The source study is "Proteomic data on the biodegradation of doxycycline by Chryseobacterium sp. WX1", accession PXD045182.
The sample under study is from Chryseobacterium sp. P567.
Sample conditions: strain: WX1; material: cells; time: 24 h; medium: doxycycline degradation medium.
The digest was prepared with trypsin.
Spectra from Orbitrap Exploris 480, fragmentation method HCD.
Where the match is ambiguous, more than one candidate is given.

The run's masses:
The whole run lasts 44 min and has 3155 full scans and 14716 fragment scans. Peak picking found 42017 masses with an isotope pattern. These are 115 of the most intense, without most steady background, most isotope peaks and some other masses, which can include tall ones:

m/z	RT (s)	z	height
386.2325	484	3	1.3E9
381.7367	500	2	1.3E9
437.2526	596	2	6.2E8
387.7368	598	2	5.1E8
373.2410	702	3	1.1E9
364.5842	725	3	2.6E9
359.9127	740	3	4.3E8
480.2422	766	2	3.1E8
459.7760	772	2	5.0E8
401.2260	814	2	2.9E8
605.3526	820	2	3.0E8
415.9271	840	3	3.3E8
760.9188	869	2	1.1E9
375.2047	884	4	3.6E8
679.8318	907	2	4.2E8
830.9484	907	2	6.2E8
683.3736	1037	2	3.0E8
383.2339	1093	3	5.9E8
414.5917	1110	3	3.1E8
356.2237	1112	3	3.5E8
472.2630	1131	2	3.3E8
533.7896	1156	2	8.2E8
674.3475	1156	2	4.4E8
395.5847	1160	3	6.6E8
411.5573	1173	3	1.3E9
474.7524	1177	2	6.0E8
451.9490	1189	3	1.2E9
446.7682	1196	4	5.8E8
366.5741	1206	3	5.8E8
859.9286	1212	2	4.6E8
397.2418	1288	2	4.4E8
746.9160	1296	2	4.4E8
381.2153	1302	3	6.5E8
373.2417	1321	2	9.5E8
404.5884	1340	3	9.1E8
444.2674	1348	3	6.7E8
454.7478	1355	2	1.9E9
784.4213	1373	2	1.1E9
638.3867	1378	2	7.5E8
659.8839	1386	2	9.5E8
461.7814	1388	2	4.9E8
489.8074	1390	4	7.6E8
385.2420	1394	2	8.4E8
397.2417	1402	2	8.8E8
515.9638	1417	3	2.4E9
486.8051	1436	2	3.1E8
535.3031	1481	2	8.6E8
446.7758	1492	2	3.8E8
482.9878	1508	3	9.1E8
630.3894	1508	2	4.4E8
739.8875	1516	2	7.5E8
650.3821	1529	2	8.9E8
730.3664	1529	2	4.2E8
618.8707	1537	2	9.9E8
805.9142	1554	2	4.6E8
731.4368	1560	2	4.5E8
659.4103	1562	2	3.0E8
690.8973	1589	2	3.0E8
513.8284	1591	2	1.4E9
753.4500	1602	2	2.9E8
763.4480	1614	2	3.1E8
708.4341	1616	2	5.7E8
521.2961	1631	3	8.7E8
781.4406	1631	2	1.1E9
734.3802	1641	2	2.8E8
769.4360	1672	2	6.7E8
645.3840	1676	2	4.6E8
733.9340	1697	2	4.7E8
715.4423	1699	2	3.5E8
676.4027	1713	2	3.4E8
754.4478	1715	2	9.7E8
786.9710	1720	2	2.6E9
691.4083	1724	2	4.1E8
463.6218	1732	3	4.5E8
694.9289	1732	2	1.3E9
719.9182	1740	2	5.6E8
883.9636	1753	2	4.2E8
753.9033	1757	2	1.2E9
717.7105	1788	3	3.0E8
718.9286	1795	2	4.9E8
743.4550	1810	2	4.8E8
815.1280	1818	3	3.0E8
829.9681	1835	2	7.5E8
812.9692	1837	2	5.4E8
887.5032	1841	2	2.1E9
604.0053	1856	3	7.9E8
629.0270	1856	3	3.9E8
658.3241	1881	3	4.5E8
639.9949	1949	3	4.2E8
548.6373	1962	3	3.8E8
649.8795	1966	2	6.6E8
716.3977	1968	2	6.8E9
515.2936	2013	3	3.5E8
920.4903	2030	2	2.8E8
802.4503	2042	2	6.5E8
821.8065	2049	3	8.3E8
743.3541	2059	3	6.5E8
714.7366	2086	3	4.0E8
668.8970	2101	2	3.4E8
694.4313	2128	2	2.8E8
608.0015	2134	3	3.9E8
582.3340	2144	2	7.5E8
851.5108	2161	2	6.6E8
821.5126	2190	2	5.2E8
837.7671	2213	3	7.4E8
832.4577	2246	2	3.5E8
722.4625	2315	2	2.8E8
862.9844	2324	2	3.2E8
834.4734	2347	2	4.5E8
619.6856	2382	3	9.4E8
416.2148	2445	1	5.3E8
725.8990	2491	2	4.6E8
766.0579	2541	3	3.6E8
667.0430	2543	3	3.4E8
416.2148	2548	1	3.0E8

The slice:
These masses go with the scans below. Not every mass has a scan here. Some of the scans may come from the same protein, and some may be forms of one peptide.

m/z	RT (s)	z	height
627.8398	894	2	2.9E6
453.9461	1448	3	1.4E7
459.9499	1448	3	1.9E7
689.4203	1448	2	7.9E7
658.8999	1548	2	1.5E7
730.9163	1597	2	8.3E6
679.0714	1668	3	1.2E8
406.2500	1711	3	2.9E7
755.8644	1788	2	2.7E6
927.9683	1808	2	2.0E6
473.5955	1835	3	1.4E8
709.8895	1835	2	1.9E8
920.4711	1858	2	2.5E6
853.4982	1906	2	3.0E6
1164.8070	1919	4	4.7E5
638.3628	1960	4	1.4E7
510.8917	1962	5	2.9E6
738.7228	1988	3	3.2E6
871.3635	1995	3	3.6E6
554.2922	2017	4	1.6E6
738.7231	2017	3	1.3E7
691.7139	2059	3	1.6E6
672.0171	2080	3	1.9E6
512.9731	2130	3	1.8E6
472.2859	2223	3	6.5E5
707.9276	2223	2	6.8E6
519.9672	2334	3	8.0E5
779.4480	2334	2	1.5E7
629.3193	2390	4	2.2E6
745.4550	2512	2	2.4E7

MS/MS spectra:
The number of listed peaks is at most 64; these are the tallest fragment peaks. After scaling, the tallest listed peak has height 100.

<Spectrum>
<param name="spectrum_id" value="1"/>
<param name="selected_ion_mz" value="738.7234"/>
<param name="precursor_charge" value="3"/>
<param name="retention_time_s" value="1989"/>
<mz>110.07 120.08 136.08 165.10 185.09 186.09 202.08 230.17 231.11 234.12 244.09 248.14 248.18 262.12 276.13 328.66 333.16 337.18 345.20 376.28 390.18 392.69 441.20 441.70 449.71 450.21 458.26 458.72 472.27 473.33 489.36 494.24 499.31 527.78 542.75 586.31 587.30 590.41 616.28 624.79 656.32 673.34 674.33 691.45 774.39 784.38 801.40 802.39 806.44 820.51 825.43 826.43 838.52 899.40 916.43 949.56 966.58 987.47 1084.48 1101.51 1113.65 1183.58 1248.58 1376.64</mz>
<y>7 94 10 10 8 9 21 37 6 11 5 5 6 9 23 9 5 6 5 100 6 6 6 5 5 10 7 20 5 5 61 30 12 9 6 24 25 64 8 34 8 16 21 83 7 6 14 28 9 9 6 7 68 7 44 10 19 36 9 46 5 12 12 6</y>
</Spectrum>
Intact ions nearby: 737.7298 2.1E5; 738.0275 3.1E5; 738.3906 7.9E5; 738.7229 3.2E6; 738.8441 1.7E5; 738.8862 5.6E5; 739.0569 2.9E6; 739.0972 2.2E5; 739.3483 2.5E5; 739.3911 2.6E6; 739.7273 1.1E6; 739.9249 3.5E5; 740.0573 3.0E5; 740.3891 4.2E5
Proposed peptide: (+229.16)-NNQSQN(+0.98)ANFQFTTLK(+229.16) - 0.35 / (+229.16)-N(+0.98)NQSQNANFQFTTLK(+229.16) - 0.30 / (+229.16)-NNQSQ(+0.98)NANFQFTTLK(+229.16) - 0.20 / (+229.16)-NNQ(+0.98)SQNANFQFTTLK(+229.16) - 0.05
Peaks accounted for (top candidate):
120.08: Imm-F
186.09: int AN
230.17: whole tag
234.12: int NF-CO
244.09: int QN(+0.98)
248.14: int FQ-CO
262.12: int NF
276.13: int FQ
333.16: int ANF
376.28: y1
390.18: int NFQ
458.26: b2
489.36: y2
586.31: b3
590.41: y3
656.32: b4-NH3
673.34: b4
691.45: y4
784.38: b5-NH3
801.40: b5
820.51: y5-H2O
838.52: y5
899.40: b6-NH3
916.43: b6
949.56: y6-NH3
966.58: y6
987.47: b7
1084.48: b8-NH3
1101.51: b8
1113.65: y7
1248.58: b9
1376.64: b10

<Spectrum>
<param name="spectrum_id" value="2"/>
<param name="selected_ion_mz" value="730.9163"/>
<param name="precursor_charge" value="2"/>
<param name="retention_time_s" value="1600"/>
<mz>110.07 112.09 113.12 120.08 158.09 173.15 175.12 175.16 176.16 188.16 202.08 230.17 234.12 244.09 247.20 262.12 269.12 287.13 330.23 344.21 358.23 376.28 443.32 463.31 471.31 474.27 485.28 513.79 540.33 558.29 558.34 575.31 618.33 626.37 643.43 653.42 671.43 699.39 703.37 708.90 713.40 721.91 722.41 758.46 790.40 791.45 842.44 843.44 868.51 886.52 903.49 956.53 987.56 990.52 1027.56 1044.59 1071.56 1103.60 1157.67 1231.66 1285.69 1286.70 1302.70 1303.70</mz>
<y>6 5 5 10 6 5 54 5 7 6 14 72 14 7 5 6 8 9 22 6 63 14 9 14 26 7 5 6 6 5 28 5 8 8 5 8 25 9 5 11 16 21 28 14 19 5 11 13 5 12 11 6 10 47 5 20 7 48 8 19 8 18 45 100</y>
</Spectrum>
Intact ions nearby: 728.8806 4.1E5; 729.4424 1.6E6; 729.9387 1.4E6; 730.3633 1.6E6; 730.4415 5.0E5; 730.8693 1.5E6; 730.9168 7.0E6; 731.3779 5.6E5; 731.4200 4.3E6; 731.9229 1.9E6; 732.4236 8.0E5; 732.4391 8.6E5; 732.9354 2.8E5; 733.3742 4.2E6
Proposed peptide: (+229.16)-QISISQTGLER - 0.99
Peaks accounted for:
112.09: Imm-R-NH3
158.09: y1-NH3
175.12: y1
230.17: whole tag
287.13: y2-NH3
330.23: a1
358.23: b1
443.32: a2
471.31: b2
474.27: y4
540.33: b3-H2O
558.29: y5-NH3
558.34: b3
575.31: y5
643.43: a4
653.42: b4-H2O
671.43: b4
703.37: y6
721.91: parent-H2O^2+
722.41: parent-NH3^2+
758.46: b5
790.40: y7
868.51: b6-H2O
886.52: b6
903.49: y8
987.56: b7
990.52: y9
1027.56: b8-NH3
1044.59: b8
1103.60: y10
1157.67: b9
1286.70: b10

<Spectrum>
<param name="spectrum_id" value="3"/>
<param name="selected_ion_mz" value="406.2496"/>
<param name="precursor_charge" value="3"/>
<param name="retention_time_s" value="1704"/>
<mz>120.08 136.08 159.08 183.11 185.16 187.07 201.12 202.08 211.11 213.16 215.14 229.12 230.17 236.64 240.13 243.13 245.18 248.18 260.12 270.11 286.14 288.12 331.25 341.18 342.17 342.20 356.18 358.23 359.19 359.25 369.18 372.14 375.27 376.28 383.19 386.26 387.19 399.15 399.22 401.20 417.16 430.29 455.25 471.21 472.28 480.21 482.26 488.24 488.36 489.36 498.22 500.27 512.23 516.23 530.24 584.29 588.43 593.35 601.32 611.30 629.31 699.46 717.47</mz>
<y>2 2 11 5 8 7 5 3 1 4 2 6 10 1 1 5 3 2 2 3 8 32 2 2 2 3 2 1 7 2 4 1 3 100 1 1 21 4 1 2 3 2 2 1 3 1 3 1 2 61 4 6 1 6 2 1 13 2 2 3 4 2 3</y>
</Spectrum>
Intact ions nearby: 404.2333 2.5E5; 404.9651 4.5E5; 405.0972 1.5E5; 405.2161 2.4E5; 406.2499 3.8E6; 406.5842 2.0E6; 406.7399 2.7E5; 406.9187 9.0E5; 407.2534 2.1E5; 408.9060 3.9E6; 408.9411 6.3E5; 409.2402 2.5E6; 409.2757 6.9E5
Proposed peptide: TGEVIEVIK(+229.16) - 0.99
Peaks accounted for:
159.08: b2
185.16: int VI-CO
187.07: int GE
201.12: int EV-CO
211.11: int EV-H2O
213.16: int VI
215.14: int IE-CO
229.12: int EV
230.17: whole tag
243.13: int IE
245.18: y2^2+
260.12: a3
270.11: b3-H2O
286.14: int GEV
288.12: b3
342.20: int EVI
359.19: a4
359.25: y1-NH3
369.18: b4-H2O
376.28: y1
387.19: b4
399.22: int GEVI
472.28: a5
482.26: b5-H2O
489.36: y2
500.27: b5
588.43: y3
601.32: a6
611.30: b6-H2O
629.31: b6
699.46: y4-H2O
717.47: y4

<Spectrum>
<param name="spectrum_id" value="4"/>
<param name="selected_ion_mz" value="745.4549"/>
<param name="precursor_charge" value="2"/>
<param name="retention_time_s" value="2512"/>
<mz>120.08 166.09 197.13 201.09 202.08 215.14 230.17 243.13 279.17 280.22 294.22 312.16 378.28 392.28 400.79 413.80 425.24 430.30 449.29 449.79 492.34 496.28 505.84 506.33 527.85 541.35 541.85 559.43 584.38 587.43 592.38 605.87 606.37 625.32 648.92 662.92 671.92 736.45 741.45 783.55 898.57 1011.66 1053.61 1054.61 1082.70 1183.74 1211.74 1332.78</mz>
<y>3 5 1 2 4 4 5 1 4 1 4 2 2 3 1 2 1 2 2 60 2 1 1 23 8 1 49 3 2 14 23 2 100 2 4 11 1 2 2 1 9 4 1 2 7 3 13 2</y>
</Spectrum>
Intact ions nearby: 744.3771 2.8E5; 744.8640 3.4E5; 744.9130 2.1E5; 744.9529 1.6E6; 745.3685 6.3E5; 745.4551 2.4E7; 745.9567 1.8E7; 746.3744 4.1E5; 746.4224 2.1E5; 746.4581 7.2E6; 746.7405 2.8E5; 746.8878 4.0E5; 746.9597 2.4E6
Proposed peptide: (+229.16)-K(+229.16)PVDLAEIF - 0.99
Peaks accounted for:
120.08: Imm-F
166.09: y1
197.13: int PV
201.09: int AE
215.14: int EI-CO
230.17: whole tag
243.13: int EI
279.17: y2
312.16: int PVD
425.24: int PVDL
449.79: b4^2+
496.28: int PVDLA
506.33: b5^2+
541.85: b6^2+
559.43: a1
587.43: b1
606.37: b7^2+
625.32: int PVDLAE
662.92: b8^2+
736.45: parent-H2O^2+
783.55: b3
898.57: b4
1011.66: b5
1082.70: b6
1183.74: a7
1211.74: b7

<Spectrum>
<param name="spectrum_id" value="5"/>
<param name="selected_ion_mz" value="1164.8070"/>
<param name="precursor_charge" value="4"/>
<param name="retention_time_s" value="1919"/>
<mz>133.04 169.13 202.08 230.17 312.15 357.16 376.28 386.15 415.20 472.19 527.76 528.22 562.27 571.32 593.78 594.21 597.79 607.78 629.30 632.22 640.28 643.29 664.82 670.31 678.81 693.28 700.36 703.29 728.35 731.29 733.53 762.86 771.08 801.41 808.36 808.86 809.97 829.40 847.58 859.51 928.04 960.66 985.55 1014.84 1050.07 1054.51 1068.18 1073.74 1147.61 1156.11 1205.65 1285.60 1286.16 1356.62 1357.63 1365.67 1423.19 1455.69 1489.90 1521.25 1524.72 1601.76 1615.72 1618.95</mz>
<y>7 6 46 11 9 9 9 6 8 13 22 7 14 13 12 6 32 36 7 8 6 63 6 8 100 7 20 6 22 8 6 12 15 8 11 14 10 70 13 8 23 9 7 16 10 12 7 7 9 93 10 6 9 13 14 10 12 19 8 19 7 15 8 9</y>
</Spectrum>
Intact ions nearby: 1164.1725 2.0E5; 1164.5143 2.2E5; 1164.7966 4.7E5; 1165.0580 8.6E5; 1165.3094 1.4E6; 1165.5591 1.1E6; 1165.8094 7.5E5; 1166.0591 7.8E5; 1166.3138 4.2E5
Proposed peptide: (+229.16)-GFHEEPQC(+57.02)AAVC(+57.02)PVDC(+57.02)C(+57.02)VPDEDHVESEEALLNK(+229.16)K(+229.16) - 0.99
Peaks accounted for:
133.04: Imm-C(cam)
230.17: whole tag
312.15: int PVD
357.16: int VC(+57.02)P
376.28: y1
386.15: int PQC(+57.02)
415.20: b5^2+
472.19: int C(+57.02)PVD
527.76: b7^2+
571.32: b3
594.21: int PDEDH
607.78: b8^2+
632.22: int PVDC(+57.02)C(+57.02)
643.29: b9^2+
678.81: b10^2+
693.28: int PDEDHV
700.36: b4
728.35: b11^2+
731.29: int PVDC(+57.02)C(+57.02)V
733.53: y2
771.08: y16^3+
801.41: a5
808.36: b12^2+
808.86: b12^2+ isotope
809.97: y10^2+
829.40: b5
847.58: y3
859.51: y11^2+
928.04: y12^2+
960.66: y4
985.55: y13^2+
1050.07: y14^2+
1054.51: b7
1073.74: y5
1147.61: y16-NH3^2+
1156.11: y16^2+
1205.65: y17^2+
1356.62: b10
1357.63: b10 isotope
1365.67: y19^2+
1423.19: y20^2+
1455.69: b11
1489.90: y9
1521.25: y22^2+
1615.72: b12
1618.95: y10

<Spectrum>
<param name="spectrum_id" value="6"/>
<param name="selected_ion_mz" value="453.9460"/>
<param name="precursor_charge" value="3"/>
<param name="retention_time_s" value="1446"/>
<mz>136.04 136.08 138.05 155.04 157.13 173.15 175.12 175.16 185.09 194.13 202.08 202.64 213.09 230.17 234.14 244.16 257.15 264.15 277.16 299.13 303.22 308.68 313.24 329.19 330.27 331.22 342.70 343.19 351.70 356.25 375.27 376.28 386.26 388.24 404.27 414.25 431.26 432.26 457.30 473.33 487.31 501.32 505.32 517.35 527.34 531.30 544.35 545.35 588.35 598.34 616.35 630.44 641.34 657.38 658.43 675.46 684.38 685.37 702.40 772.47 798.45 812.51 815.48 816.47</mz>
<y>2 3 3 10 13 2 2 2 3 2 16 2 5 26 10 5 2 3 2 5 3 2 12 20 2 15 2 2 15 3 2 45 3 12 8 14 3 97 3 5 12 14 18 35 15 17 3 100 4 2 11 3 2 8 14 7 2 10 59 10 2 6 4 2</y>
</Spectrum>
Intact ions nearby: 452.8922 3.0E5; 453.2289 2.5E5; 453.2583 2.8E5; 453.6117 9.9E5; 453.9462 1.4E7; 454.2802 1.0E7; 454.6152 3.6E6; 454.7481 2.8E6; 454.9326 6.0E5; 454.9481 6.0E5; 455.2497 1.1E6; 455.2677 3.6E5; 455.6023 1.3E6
Proposed peptide: (+229.16)-TTIINT(-18.01)EK(+229.16) - 0.85 / another sequence or form - 0.15
Peaks accounted for:
185.09: int T(-18.01)E-CO
213.09: int T(-18.01)E
230.17: whole tag
244.16: y2-H2O^2+
303.22: a1
331.22: b1
342.70: y4-H2O^2+
343.19: y4-NH3^2+
351.70: y4^2+
376.28: y1
404.27: a2
414.25: b2-H2O
432.26: b2
487.31: y2-H2O
505.32: y2
517.35: a3
527.34: b3-H2O
545.35: b3
588.35: y3
630.44: a4
658.43: b4
684.38: y4-H2O
685.37: y4-NH3
702.40: y4
772.47: b5
798.45: y5-NH3
815.48: y5

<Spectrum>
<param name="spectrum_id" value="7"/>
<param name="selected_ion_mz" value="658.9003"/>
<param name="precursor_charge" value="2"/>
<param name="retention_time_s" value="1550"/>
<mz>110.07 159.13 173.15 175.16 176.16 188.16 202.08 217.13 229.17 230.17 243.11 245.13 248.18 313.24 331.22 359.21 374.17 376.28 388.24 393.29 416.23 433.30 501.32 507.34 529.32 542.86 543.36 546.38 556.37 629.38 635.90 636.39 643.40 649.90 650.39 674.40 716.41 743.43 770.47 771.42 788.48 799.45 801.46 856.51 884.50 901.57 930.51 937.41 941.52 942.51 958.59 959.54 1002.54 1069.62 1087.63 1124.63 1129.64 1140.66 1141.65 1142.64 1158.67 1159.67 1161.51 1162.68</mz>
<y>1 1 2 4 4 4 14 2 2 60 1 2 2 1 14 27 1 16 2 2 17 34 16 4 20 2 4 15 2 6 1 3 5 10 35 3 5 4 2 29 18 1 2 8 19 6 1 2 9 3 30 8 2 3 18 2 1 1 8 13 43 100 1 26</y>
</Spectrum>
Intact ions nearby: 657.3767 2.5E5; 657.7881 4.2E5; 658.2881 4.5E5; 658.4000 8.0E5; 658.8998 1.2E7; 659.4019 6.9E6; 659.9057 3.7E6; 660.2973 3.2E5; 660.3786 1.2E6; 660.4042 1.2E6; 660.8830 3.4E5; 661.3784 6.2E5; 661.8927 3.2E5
Proposed peptide: (+229.16)-EGLQNLGK(+229.16) - 0.80 / another sequence or form - 0.20
Peaks accounted for:
230.17: whole tag
243.11: int QN
331.22: a1
359.21: b1
376.28: y1
388.24: a2
416.23: b2
433.30: y2
501.32: a3
529.32: b3
546.38: y3
643.40: y4-NH3
649.90: parent-H2O^2+
650.39: parent-NH3^2+
743.43: a5
771.42: b5
788.48: y5
856.51: a6
884.50: b6
901.57: y6
941.52: b7
958.59: y7

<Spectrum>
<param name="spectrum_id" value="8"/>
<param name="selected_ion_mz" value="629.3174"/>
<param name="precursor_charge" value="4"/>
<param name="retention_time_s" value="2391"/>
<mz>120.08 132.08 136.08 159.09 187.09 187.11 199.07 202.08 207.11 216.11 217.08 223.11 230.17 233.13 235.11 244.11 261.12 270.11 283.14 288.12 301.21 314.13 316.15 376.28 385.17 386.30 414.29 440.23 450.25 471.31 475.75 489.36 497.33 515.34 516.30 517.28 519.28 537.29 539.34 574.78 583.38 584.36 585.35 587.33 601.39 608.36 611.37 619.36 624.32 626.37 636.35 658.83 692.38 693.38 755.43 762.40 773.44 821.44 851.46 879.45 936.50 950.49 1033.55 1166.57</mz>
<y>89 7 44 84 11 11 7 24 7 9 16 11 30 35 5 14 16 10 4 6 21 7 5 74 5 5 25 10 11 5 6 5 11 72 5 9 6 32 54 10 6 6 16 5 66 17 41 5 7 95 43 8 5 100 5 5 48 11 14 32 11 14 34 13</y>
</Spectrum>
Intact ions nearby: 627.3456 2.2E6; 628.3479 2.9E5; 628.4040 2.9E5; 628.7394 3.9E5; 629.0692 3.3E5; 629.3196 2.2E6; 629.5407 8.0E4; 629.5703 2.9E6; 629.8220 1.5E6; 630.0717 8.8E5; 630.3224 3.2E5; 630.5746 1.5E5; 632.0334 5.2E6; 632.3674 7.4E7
Proposed peptide: (+229.16)-GYSVGWATDVSEPYFSYK(+229.16) - 0.99
Peaks accounted for:
120.08: Imm-F
136.08: Imm-Y
159.09: Imm-W
187.11: int SV
199.07: int TD-H2O
207.11: int FS-CO
216.11: int GW-CO
217.08: int TD
230.17: whole tag
233.13: int PY-CO
235.11: int FS
244.11: int GW
261.12: int PY
270.11: int ATD-H2O
288.12: int ATD
314.13: int SEP
316.15: int TDV
376.28: y1
450.25: b2
517.28: y6^2+
519.28: b3-H2O
537.29: b3
539.34: y2
608.36: y3-H2O
626.37: y3
636.35: b4
693.38: b5
755.43: y4-H2O
773.44: y4
851.46: a6
879.45: b6
936.50: y5
950.49: b7
1033.55: y6
1166.57: b9

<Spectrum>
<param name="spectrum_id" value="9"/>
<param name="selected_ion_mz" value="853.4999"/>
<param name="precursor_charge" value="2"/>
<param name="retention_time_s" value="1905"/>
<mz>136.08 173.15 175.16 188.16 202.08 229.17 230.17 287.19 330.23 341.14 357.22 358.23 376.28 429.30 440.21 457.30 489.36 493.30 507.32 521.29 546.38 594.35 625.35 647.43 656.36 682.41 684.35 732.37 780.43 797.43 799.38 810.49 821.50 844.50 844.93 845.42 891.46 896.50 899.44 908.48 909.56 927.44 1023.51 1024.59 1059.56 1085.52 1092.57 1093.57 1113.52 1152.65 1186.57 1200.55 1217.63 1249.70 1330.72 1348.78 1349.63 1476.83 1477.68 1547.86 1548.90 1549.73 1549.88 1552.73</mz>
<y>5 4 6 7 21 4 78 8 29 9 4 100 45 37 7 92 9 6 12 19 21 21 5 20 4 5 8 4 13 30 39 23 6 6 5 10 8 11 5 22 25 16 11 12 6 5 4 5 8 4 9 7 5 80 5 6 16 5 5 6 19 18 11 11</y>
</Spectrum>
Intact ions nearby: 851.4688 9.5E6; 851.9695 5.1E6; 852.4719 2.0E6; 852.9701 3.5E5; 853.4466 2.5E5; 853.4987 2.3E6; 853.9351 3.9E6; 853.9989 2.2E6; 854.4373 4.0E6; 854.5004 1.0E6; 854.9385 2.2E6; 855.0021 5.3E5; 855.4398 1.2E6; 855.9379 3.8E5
Proposed peptide: (+229.16)-GAVPQDVYTGLK(+229.16) - 0.99
Peaks accounted for:
136.08: Imm-Y
230.17: whole tag
287.19: b1
330.23: a2
341.14: int PQD
358.23: b2
376.28: y1
429.30: a3
440.21: int VPQD
457.30: b3
489.36: y2
546.38: y3
625.35: y9^2+
647.43: y4
682.41: b5
797.43: b6
810.49: y5
844.50: parent-H2O^2+
896.50: b7
909.56: y6
1024.59: y7
1059.56: b8
1152.65: y8
1217.63: b10
1249.70: y9
1330.72: b11

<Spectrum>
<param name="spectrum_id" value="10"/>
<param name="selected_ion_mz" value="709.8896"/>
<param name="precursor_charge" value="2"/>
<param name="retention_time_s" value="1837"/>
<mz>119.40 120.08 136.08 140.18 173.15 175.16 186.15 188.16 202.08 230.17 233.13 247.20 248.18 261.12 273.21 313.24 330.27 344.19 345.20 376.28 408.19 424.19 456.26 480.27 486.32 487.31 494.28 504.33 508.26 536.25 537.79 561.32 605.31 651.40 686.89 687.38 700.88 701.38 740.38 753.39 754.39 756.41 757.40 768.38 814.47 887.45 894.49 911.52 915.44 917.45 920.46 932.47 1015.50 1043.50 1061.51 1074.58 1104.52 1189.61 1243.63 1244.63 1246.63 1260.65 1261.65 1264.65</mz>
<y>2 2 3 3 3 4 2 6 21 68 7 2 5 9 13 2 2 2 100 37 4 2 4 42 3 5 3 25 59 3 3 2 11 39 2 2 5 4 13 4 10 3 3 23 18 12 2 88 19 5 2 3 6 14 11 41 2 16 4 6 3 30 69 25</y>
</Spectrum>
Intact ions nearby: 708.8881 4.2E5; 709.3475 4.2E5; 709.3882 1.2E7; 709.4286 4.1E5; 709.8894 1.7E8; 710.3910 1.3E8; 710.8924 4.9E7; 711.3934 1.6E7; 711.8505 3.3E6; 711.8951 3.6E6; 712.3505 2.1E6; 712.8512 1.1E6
Proposed peptide: (+229.16)-DYPYFQK(+229.16) - 0.99
Peaks accounted for:
120.08: Imm-F
136.08: Imm-Y
230.17: whole tag
233.13: int YP-CO
261.12: int YP
345.20: b1
376.28: y1
408.19: int PYF
424.19: int YPY
456.26: y5^2+
480.27: a2
486.32: y2-H2O
487.31: y2-NH3
504.33: y2
508.26: b2
536.25: int PYFQ
537.79: y6^2+
605.31: b3
651.40: y3
700.88: parent-H2O^2+
701.38: parent-NH3^2+
740.38: a4
768.38: b4
814.47: y4
887.45: a5
894.49: y5-NH3
911.52: y5
915.44: b5
1015.50: a6
1043.50: b6
1074.58: y6

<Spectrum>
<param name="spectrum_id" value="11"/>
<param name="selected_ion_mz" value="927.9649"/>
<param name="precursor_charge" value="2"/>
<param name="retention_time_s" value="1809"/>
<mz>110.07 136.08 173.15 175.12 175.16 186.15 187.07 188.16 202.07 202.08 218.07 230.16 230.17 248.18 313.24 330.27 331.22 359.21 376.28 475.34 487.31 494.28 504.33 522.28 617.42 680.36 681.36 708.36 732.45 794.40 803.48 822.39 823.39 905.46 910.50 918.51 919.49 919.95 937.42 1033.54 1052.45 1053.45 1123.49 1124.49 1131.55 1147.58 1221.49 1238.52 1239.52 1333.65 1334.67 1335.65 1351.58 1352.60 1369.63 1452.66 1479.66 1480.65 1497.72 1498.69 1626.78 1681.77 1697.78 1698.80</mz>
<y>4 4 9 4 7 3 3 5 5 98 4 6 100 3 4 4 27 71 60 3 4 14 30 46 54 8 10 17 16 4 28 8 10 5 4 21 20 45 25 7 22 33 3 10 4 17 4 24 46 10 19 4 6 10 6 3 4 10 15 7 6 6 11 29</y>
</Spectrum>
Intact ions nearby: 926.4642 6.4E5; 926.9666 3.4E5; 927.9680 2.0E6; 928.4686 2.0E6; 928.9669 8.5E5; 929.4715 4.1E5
Proposed peptide: (+229.16)-Q(+0.98)YWNDDADLQK(+229.16) - 0.99
Peaks accounted for:
136.08: Imm-Y
187.07: int DA
230.17: whole tag
331.22: a1
359.21: b1
376.28: y1
487.31: y2-NH3
494.28: a2
504.33: y2
522.28: b2
617.42: y3
680.36: a3
708.36: b3
732.45: y4
794.40: a4
803.48: y5
822.39: b4
918.51: y6
937.42: b5
1033.54: y7
1052.45: b6
1123.49: b7
1147.58: y8
1221.49: b8-NH3
1238.52: b8
1333.65: y9
1479.66: b10

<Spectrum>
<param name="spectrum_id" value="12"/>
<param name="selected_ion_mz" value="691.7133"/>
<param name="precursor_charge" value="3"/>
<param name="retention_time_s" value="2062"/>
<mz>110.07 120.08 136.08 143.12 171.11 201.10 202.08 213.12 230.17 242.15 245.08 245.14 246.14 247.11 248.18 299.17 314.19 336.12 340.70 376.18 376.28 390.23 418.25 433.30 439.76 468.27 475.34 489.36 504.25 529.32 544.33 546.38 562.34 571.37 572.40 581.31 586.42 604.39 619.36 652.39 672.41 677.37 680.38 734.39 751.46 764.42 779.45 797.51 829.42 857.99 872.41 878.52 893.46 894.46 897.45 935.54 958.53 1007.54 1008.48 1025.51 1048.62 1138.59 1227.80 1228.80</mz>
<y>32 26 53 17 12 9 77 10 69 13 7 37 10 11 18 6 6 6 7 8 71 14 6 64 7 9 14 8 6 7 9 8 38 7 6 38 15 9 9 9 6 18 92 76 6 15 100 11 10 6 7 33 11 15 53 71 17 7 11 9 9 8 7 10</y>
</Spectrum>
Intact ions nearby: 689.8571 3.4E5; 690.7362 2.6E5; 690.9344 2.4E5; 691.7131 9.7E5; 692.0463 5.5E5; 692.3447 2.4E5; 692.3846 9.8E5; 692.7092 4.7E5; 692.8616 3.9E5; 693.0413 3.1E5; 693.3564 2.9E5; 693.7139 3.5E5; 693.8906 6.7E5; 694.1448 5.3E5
Proposed peptide: (+229.16)-STYVVVGLQYGDEGK(+229.16) - 0.99
Peaks accounted for:
136.08: Imm-Y
143.12: int GL-CO
171.11: int GL
230.17: whole tag
242.15: int LQ
245.08: int DE
299.17: int GLQ
336.12: int YGD
376.28: y1
418.25: b2
433.30: y2
504.25: y7-H2O^2+
544.33: y3-H2O
562.34: y3
581.31: b3
652.39: a4
677.37: y4
680.38: b4
734.39: y5
751.46: a5
779.45: b5
878.52: b6
897.45: y6
935.54: b7
1008.48: y7-NH3
1025.51: y7
1048.62: b8
1138.59: y8

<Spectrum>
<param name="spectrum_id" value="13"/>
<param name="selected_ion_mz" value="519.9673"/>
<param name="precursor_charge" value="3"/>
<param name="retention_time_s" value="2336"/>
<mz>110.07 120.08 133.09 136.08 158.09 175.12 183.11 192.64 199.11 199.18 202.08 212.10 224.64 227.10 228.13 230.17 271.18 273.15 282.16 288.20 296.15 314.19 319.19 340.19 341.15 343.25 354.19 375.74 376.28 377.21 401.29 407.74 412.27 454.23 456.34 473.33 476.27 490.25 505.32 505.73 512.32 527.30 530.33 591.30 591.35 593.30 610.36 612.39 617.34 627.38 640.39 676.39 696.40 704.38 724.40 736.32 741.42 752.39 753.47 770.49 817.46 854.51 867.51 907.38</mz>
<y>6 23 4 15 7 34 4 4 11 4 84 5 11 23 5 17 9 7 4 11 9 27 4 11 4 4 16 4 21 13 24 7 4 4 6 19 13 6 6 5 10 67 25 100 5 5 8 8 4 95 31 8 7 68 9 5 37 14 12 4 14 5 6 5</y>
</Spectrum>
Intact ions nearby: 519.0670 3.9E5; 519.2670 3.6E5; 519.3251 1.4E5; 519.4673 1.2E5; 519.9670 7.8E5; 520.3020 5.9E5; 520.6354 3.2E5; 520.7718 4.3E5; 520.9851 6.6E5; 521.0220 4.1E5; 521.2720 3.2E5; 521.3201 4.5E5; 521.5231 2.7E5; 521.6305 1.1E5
Proposed peptide: (+229.16)-M(+15.99)VDLLNPEILR - 0.99
Peaks accounted for:
158.09: y1-NH3
175.12: y1
199.11: int PE-CO
212.10: int NP
227.10: int PE
228.13: int LN
230.17: whole tag
271.18: y2-NH3
288.20: y2
314.19: y5^2+
340.19: int PEI
341.15: int NPE
377.21: b1
401.29: y3
412.27: b2-CH4SO
454.23: int LNPE
476.27: b2
512.32: y4-H2O
527.30: b3-CH4SO
530.33: y4
591.30: b3
610.36: y5-NH3
627.38: y5
640.39: b4-CH4SO
676.39: a4
704.38: b4
724.40: y6-NH3
741.42: y6
753.47: b5-CH4SO
817.46: b5
854.51: y7
867.51: b6-CH4SO

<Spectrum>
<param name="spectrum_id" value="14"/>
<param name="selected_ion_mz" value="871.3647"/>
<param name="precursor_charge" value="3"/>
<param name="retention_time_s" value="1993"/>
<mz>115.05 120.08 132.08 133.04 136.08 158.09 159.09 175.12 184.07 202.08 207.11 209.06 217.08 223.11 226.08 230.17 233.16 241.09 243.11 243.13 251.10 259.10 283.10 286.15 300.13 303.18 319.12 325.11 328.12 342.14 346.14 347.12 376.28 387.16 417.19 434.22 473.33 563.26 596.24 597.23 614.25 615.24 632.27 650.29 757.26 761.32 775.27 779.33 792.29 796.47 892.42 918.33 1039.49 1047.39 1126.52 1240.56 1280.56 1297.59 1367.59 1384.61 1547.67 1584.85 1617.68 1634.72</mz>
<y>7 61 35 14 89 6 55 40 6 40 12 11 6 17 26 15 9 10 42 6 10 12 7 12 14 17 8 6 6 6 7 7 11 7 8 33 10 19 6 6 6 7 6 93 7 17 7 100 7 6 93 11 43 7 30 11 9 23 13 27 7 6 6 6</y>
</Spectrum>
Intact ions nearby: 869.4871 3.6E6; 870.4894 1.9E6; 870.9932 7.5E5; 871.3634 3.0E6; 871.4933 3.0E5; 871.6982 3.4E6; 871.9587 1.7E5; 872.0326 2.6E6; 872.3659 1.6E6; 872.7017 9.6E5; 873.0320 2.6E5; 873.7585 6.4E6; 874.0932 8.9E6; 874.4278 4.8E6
Proposed peptide: NQGSSGTC(+57.02)WSYSGNSFLESEMQR - 0.99
Peaks accounted for:
120.08: Imm-F
133.04: Imm-C(cam)
136.08: Imm-Y
158.09: y1-NH3
159.09: Imm-W
175.12: y1
217.08: int ES
223.11: int SY-CO
226.08: b2-NH3
241.09: int SGN-H2O
243.11: b2
243.13: int LE
251.10: int SY
259.10: int SGN
283.10: b3-NH3
286.15: y2-NH3
300.13: b3
303.18: y2
319.12: int C(+57.02)W-CO
346.14: int SGNS
347.12: int C(+57.02)W
387.16: b4
417.19: y3-NH3
434.22: y3
563.26: y4
614.25: b7-H2O
615.24: b7-NH3
650.29: y5
761.32: y6-H2O
775.27: b8-NH3
779.33: y6
792.29: b8
892.42: y7
1039.49: y8
1047.39: b10-H2O
1126.52: y9
1240.56: y10
1280.56: y11-NH3
1297.59: y11
1367.59: y12-NH3
1384.61: y12
1547.67: y13
1617.68: y14-NH3
1634.72: y14

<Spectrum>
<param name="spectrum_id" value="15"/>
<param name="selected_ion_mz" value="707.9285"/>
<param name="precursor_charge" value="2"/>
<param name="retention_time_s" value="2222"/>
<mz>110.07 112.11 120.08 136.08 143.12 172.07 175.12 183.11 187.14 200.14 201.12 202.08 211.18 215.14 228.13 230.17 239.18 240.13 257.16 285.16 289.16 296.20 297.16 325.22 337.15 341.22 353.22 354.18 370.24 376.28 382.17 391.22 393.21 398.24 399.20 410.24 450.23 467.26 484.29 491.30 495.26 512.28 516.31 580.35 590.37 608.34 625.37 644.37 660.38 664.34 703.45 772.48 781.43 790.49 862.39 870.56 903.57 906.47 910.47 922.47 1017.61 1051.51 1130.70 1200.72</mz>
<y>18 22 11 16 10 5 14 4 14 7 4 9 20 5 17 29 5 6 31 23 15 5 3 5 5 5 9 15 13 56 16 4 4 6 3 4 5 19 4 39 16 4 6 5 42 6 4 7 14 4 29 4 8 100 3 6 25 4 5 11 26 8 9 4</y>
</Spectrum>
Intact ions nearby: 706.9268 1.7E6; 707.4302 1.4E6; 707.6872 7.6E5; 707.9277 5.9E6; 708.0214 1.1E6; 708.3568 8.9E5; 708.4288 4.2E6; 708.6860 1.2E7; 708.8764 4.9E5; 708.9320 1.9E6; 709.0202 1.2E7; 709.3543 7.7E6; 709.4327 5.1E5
Proposed peptide: GGGILNISLVDK(+229.16) - 0.99
Peaks accounted for:
172.07: b3
183.11: int IS-H2O
200.14: int LN-CO
201.12: int IS
228.13: int LN
230.17: whole tag
257.16: a4
285.16: b4
341.22: int ILN
370.24: a5
376.28: y1
398.24: b5
484.29: a6
491.30: y2
495.26: b6-NH3
512.28: b6
590.37: y3
608.34: b7-NH3
625.37: b7
703.45: y4
772.48: y5-H2O
790.49: y5
903.57: y6
1017.61: y7
1130.70: y8

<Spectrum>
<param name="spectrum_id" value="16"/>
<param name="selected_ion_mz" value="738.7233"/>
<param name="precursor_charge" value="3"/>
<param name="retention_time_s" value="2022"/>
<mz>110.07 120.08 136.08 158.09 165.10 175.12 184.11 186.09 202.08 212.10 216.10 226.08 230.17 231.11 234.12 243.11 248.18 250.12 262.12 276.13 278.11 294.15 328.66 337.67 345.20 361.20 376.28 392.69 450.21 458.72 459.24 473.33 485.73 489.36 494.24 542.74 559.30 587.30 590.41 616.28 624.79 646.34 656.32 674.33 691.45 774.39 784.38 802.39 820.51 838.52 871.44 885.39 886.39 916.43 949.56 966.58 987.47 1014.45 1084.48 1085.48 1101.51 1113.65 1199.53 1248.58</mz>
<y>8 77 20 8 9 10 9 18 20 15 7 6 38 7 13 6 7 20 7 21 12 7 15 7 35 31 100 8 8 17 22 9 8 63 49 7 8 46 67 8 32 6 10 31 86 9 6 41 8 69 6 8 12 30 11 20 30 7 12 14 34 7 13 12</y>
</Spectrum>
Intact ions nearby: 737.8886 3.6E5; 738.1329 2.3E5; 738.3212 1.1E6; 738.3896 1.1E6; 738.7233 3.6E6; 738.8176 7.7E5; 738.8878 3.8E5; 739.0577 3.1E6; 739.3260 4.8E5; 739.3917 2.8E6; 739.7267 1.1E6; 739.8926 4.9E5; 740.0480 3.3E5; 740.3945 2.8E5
Proposed peptide: (+229.16)-N(+0.98)NQSQNANFQFTTLK(+229.16) - 0.95
Peaks accounted for:
120.08: Imm-F
158.09: int NA-CO
186.09: int NA
216.10: int QS
230.17: whole tag
234.12: int NF-CO
243.11: int NQ
262.12: int NF
276.13: int FQ
345.20: b1
376.28: y1
459.24: b2
489.36: y2
559.30: a3
587.30: b3
590.41: y3
646.34: a4
656.32: b4-H2O
674.33: b4
691.45: y4
774.39: a5
784.38: b5-H2O
802.39: b5
820.51: y5-H2O
838.52: y5
916.43: b6
949.56: y6-NH3
966.58: y6
987.47: b7
1084.48: b8-NH3
1085.48: b8-NH3 isotope
1101.51: b8
1113.65: y7
1248.58: b9

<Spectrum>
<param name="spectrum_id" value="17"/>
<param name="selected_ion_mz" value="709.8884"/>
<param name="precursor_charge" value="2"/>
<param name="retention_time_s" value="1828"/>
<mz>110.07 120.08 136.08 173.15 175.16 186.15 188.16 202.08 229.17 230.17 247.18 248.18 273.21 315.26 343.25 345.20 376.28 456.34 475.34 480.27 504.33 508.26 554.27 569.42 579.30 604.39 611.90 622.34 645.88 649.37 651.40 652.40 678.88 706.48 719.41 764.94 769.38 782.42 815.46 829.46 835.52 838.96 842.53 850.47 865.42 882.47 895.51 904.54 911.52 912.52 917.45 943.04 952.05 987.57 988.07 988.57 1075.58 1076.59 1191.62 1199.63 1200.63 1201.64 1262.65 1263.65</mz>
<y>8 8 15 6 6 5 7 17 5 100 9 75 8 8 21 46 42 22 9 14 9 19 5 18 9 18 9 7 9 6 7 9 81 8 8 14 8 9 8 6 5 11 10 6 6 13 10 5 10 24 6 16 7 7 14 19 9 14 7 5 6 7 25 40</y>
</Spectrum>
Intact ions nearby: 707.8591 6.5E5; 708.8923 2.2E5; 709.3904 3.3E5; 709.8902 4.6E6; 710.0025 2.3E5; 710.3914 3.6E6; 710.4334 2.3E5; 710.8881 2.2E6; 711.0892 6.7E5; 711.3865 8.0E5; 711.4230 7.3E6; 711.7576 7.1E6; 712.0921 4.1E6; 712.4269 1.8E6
Same precursor as scan 10 and at about the same time. Shared peaks include scan 10's b1, b2, y1, y2, y3 and y5.
Proposed peptide: (+229.16)-DYPYFQK(+229.16) - 0.95
Peaks accounted for:
120.08: Imm-F
136.08: Imm-Y
230.17: whole tag
345.20: b1
376.28: y1
480.27: a2
504.33: y2
508.26: b2
651.40: y3
911.52: y5

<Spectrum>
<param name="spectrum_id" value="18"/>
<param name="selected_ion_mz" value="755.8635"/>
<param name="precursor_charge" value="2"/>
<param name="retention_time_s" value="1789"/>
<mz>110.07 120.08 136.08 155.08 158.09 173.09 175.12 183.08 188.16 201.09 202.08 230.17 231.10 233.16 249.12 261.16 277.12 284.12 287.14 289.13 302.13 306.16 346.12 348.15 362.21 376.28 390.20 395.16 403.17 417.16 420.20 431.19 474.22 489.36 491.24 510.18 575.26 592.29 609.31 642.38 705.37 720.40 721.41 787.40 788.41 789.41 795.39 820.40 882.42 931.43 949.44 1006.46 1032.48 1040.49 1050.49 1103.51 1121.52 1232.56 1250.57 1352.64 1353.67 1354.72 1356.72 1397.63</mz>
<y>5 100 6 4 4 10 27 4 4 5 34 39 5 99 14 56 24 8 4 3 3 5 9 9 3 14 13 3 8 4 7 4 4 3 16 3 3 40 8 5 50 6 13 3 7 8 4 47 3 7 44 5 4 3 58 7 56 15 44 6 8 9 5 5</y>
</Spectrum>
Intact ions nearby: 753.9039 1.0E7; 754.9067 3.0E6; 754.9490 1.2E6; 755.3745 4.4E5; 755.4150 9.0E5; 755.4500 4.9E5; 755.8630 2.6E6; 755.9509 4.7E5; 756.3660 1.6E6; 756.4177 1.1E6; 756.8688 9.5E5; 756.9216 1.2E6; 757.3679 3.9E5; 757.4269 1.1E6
Proposed peptide: LFEATEDITANMR - 0.99
Peaks accounted for:
120.08: Imm-F
155.08: int AT-H2O
158.09: y1-NH3
173.09: int AT
175.12: y1
183.08: int EA-H2O
201.09: int EA
231.10: int TE
233.16: a2
249.12: int FE-CO
261.16: b2
277.12: int FE
284.12: int EAT-H2O
287.14: int TAN
289.13: y2-NH3
302.13: int EAT
306.16: y2
346.12: int TED
348.15: int FEA
362.21: a3
390.20: b3
403.17: y3-NH3
417.16: int ATED
420.20: y3
474.22: y4-NH3
491.24: y4
575.26: y5-NH3
592.29: y5
705.37: y6
820.40: y7
931.43: y8-H2O
949.44: y8
1032.48: y9-H2O
1050.49: y9
1103.51: y10-H2O
1121.52: y10
1232.56: y11-H2O
1250.57: y11
1397.63: y12

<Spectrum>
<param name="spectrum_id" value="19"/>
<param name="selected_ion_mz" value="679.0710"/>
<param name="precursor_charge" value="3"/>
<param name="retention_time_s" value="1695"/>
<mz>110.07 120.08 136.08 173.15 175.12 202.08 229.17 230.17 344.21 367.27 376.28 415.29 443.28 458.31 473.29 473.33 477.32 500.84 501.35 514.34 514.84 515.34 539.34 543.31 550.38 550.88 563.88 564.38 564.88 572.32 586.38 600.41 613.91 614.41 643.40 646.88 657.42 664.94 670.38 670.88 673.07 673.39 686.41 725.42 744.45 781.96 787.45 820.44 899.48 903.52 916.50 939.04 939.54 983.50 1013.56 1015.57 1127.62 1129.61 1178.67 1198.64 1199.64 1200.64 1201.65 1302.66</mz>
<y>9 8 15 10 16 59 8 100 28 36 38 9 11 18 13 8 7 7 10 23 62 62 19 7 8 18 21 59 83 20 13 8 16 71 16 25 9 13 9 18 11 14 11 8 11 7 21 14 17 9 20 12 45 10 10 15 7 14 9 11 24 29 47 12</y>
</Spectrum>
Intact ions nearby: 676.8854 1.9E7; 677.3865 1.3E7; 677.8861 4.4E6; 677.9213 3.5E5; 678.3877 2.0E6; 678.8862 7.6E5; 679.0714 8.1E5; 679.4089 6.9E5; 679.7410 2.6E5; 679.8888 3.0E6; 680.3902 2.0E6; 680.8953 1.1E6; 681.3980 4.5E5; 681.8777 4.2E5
Proposed peptide: (+229.16)-SGVIASISNEDK(+229.16)K(+229.16) - 0.90
Peaks accounted for:
230.17: whole tag
367.27: y2^2+
376.28: y1
473.29: b3
586.38: b4
657.42: b5
673.07: parent-H2O^3+
673.39: parent-NH3^3+
725.42: y9^2+
744.45: b6
781.96: y10^2+
1178.67: y6
1302.66: b11

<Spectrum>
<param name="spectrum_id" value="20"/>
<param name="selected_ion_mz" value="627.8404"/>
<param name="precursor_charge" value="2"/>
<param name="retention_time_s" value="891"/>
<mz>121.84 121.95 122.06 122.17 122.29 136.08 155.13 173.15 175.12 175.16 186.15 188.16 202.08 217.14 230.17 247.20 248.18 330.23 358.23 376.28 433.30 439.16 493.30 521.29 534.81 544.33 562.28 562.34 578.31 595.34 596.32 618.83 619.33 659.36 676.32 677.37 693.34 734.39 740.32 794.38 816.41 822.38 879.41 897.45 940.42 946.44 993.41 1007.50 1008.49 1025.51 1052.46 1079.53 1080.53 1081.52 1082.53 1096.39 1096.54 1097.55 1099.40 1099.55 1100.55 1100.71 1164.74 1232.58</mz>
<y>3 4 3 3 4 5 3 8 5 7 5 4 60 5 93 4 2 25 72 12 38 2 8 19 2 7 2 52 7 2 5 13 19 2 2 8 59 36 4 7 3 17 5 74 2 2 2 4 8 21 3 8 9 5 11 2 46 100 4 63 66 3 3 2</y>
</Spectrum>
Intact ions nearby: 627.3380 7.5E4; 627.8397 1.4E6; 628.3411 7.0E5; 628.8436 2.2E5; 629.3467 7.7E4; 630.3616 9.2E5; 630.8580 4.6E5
Compared with scan 12, the neutral mass is about 818.45 Da lighter. Shared peaks include that scan's y1, y2, y3, y4, y5 and y6.
Proposed peptide: (+229.16)-QYGDEGK(+229.16) - 0.99
Peaks accounted for:
136.08: Imm-Y
230.17: whole tag
330.23: a1
358.23: b1
376.28: y1
433.30: y2
493.30: a2
521.29: b2
544.33: y3-H2O
562.34: y3
578.31: b3
618.83: parent-H2O^2+
619.33: parent-NH3^2+
659.36: y4-H2O
676.32: b4-NH3
677.37: y4
693.34: b4
734.39: y5
794.38: a5
822.38: b5
879.41: b6
897.45: y6

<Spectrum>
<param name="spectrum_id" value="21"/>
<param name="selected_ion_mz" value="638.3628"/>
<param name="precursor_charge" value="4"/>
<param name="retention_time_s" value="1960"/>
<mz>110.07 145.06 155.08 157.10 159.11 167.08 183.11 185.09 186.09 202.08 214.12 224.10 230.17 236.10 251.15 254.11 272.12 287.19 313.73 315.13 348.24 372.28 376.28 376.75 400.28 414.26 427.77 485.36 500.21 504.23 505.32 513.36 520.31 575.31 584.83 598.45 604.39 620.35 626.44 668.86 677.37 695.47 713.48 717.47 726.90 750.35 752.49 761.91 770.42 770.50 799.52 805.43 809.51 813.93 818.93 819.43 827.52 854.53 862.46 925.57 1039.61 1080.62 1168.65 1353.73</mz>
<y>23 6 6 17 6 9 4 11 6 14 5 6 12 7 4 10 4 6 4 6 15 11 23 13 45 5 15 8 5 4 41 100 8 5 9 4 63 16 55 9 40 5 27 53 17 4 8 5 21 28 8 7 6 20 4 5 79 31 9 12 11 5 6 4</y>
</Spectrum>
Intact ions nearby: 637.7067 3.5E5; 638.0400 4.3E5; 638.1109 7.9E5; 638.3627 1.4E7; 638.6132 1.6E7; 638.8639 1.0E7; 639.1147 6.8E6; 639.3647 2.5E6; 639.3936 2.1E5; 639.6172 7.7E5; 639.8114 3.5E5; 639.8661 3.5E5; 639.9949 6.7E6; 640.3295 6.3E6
Proposed peptide: (+229.16)-GIILSGGPSSVNAENAHLVEK(+229.16) - 0.99
Peaks accounted for:
110.07: Imm-H
145.06: int SG
155.08: int GP
157.10: int PS-CO
167.08: int PS-H2O
185.09: int PS
186.09: int NA
214.12: int VN
230.17: whole tag
251.15: int HL
254.11: int PSS-H2O
272.12: int PSS
287.19: b1
315.13: int NAE
372.28: a2
376.28: y1
400.28: b2
427.77: y5^2+
485.36: a3
505.32: y2
513.36: b3
520.31: y7^2+
575.31: y14^3+
584.83: y8^2+
598.45: a4
604.39: y3
620.35: y9^2+
626.44: b4
668.86: y10-NH3^2+
677.37: y10^2+
695.47: b5-H2O
713.48: b5
717.47: y4
726.90: y11^2+
752.49: b6-H2O
761.91: y12-NH3^2+
770.42: y12^2+
770.50: b6
799.52: a7
805.43: y13-NH3^2+
809.51: b7-H2O
813.93: y13^2+
827.52: b7
854.53: y5
862.46: y14^2+
925.57: y6
1039.61: y7
1080.62: b10-H2O
1168.65: y8
1353.73: y10

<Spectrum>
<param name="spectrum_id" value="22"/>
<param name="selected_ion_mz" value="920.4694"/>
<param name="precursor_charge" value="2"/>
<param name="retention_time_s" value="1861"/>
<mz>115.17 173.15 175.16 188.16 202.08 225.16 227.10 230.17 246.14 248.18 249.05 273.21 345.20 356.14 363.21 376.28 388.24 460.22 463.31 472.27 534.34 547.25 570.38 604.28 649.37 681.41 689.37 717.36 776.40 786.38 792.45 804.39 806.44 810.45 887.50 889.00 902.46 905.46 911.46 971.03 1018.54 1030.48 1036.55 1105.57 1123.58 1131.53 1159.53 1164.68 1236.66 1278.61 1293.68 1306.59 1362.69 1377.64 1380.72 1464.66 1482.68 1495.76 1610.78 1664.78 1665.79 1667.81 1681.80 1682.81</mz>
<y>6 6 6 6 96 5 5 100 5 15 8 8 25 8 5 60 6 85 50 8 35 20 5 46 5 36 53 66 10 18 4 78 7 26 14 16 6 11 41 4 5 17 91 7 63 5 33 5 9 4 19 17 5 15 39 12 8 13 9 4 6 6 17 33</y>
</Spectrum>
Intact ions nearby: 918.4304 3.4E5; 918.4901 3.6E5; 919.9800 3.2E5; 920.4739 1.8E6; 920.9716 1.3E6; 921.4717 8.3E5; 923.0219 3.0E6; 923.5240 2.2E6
Proposed peptide: (+229.16)-DDSGISPEEFASK(+229.16) - 0.99
Peaks accounted for:
227.10: int PE
230.17: whole tag
345.20: b1
356.14: int PEE
376.28: y1
460.22: b2
463.31: y2
534.34: y3
547.25: b3
604.28: b4
681.41: y4
689.37: a5
717.36: b5
776.40: a6
786.38: b6-H2O
792.45: y5-H2O
804.39: b6
810.45: y5
911.46: parent-H2O^2+
1018.54: y7-H2O
1030.48: b8
1036.55: y7
1105.57: y8-H2O
1123.58: y8
1131.53: a9
1159.53: b9
1236.66: y9
1278.61: a10
1293.68: y10
1306.59: b10
1377.64: b11
1380.72: y11
1464.66: b12
1495.76: y12

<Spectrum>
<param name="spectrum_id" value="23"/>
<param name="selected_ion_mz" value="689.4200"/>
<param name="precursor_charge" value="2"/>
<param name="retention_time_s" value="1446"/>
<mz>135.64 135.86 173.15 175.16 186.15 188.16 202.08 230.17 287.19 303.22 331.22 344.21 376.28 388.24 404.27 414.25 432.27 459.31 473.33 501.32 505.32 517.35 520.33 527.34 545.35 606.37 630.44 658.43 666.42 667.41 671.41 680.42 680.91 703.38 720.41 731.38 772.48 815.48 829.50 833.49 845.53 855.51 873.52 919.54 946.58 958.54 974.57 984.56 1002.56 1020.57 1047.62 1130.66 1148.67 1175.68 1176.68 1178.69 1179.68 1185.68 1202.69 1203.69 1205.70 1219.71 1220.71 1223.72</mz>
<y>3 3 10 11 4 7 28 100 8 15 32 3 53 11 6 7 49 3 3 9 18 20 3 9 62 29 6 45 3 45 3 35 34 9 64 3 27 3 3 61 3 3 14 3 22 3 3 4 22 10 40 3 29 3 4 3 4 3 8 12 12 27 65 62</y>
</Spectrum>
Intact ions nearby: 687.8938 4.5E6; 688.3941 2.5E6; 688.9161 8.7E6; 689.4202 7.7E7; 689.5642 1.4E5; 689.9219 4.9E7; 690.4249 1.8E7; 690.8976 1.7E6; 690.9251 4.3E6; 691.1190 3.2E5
Compared with scan 6, this peptide measures about 18.01 Da heavier. Shared peaks include scan 6's b1, b2, b3, b4, b5, y1 and y2. Shifted by that mass: that scan's y3 to 606.37, y4 to 720.41, y5 to 833.49.
Proposed peptide: (+229.16)-TTIINTEK(+229.16) - 0.99
Peaks accounted for:
230.17: whole tag
303.22: a1
331.22: b1
376.28: y1
404.27: a2
414.25: b2-H2O
432.27: b2
505.32: y2
517.35: a3
527.34: b3-H2O
545.35: b3
606.37: y3
630.44: a4
658.43: b4
680.42: parent-H2O^2+
680.91: parent-NH3^2+
703.38: y4-NH3
720.41: y4
772.48: b5
815.48: y5-H2O
833.49: y5
845.53: a6
855.51: b6-H2O
873.52: b6
946.58: y6
974.57: a7
984.56: b7-H2O
1002.56: b7
1047.62: y7

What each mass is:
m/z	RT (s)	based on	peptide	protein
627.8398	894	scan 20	(+229.16)-QYGDEGK(+229.16)	purA
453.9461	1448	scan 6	(+229.16)-TTIINT(-18.01)EK(+229.16)	3-hydroxy-3-methylglutaryl coenzyme A reductase (A0A411DKI6)
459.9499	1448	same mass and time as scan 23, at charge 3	(+229.16)-TTIINTEK(+229.16)	3-hydroxy-3-methylglutaryl coenzyme A reductase (A0A411DKI6)
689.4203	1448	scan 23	(+229.16)-TTIINTEK(+229.16)	3-hydroxy-3-methylglutaryl coenzyme A reductase (A0A411DKI6)
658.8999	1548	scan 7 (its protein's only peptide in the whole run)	(+229.16)-EGLQNLGK(+229.16) (uncertain)	hisD, if the peptide is right (rests on one peptide)
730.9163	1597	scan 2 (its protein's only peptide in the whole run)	(+229.16)-QISISQTGLER	DUF3473 domain-containing protein (A0A411DTP7) (rests on one peptide)
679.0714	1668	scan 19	(+229.16)-SGVIASISNEDK(+229.16)K(+229.16)	guaA
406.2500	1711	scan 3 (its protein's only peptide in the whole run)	TGEVIEVIK(+229.16)	rplX (rests on one peptide)
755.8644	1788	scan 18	LFEATEDITANMR	3-hydroxy-3-methylglutaryl coenzyme A reductase (A0A411DKI6)
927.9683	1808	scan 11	(+229.16)-Q(+0.98)YWNDDADLQK(+229.16)	3-hydroxy-3-methylglutaryl coenzyme A reductase (A0A411DKI6)
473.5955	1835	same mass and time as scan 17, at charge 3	(+229.16)-DYPYFQK(+229.16)	Aminopeptidase (A0A411DMC9)
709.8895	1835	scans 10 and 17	(+229.16)-DYPYFQK(+229.16)	Aminopeptidase (A0A411DMC9)
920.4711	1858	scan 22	(+229.16)-DDSGISPEEFASK(+229.16)	3-hydroxy-3-methylglutaryl coenzyme A reductase (A0A411DKI6)
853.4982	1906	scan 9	(+229.16)-GAVPQDVYTGLK(+229.16)	Aminopeptidase (A0A411DMC9)
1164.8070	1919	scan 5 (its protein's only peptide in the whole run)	(+229.16)-GFHEEPQC(+57.02)AAVC(+57.02)PVDC(+57.02)C(+57.02)VPDEDHVESEEALLNK(+229.16)K(+229.16)	4Fe-4S dicluster domain-containing protein (A0A1Z3VZB9) (rests on one peptide)
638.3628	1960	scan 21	(+229.16)-GIILSGGPSSVNAENAHLVEK(+229.16)	guaA
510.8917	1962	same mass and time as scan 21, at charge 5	(+229.16)-GIILSGGPSSVNAENAHLVEK(+229.16)	guaA
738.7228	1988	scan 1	(+229.16)-NNQSQN(+0.98)ANFQFTTLK(+229.16) (site uncertain)	Aminopeptidase (A0A411DMC9)
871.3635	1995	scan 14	NQGSSGTC(+57.02)WSYSGNSFLESEMQR	Aminopeptidase (A0A411DMC9)
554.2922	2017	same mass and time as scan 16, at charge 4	(+229.16)-N(+0.98)NQSQNANFQFTTLK(+229.16)	Aminopeptidase (A0A411DMC9)
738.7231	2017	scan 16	(+229.16)-N(+0.98)NQSQNANFQFTTLK(+229.16)	Aminopeptidase (A0A411DMC9)
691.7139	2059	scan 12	(+229.16)-STYVVVGLQYGDEGK(+229.16)	purA
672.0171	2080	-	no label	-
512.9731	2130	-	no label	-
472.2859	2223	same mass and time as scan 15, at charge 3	GGGILNISLVDK(+229.16)	3-hydroxy-3-methylglutaryl coenzyme A reductase (A0A411DKI6)
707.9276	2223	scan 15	GGGILNISLVDK(+229.16)	3-hydroxy-3-methylglutaryl coenzyme A reductase (A0A411DKI6)
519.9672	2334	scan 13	(+229.16)-M(+15.99)VDLLNPEILR	purA
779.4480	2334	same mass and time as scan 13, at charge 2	(+229.16)-M(+15.99)VDLLNPEILR	purA
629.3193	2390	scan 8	(+229.16)-GYSVGWATDVSEPYFSYK(+229.16)	Aminopeptidase (A0A411DMC9)
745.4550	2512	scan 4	(+229.16)-K(+229.16)PVDLAEIF	Aminopeptidase (A0A411DMC9)

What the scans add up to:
- Scans 1, 4, 8, 9, 10, 14, 16 and 17: 6 peptides of Aminopeptidase (EU348_10080, A0A411DMC9, Chryseobacterium indologenes). These scans cover residues 31-45, 54-76, 80-88, 127-138, 224-230 and 263-280 of its 400 residues.
- Scans 6, 11, 15, 18, 22 and 23: 5 peptides of 3-hydroxy-3-methylglutaryl coenzyme A reductase (EU348_06450, A0A411DKI6, Chryseobacterium indologenes). These scans cover residues 38-48, 108-115, 142-154, 157-168 and 251-263 of its 442 residues.
- Scans 12, 13 and 20: 3 peptides of Adenylosuccinate synthetase (purA, A0A411DQU9, Chryseobacterium indologenes). These scans cover residues 2-16 and 147-157 of its 428 residues.
- Scans 19 and 21: 2 peptides of GMP synthase [glutamine-hydrolyzing] (guaA, A0A411DM04, Chryseobacterium indologenes). These scans cover residues 48-68 and 147-159 of its 509 residues.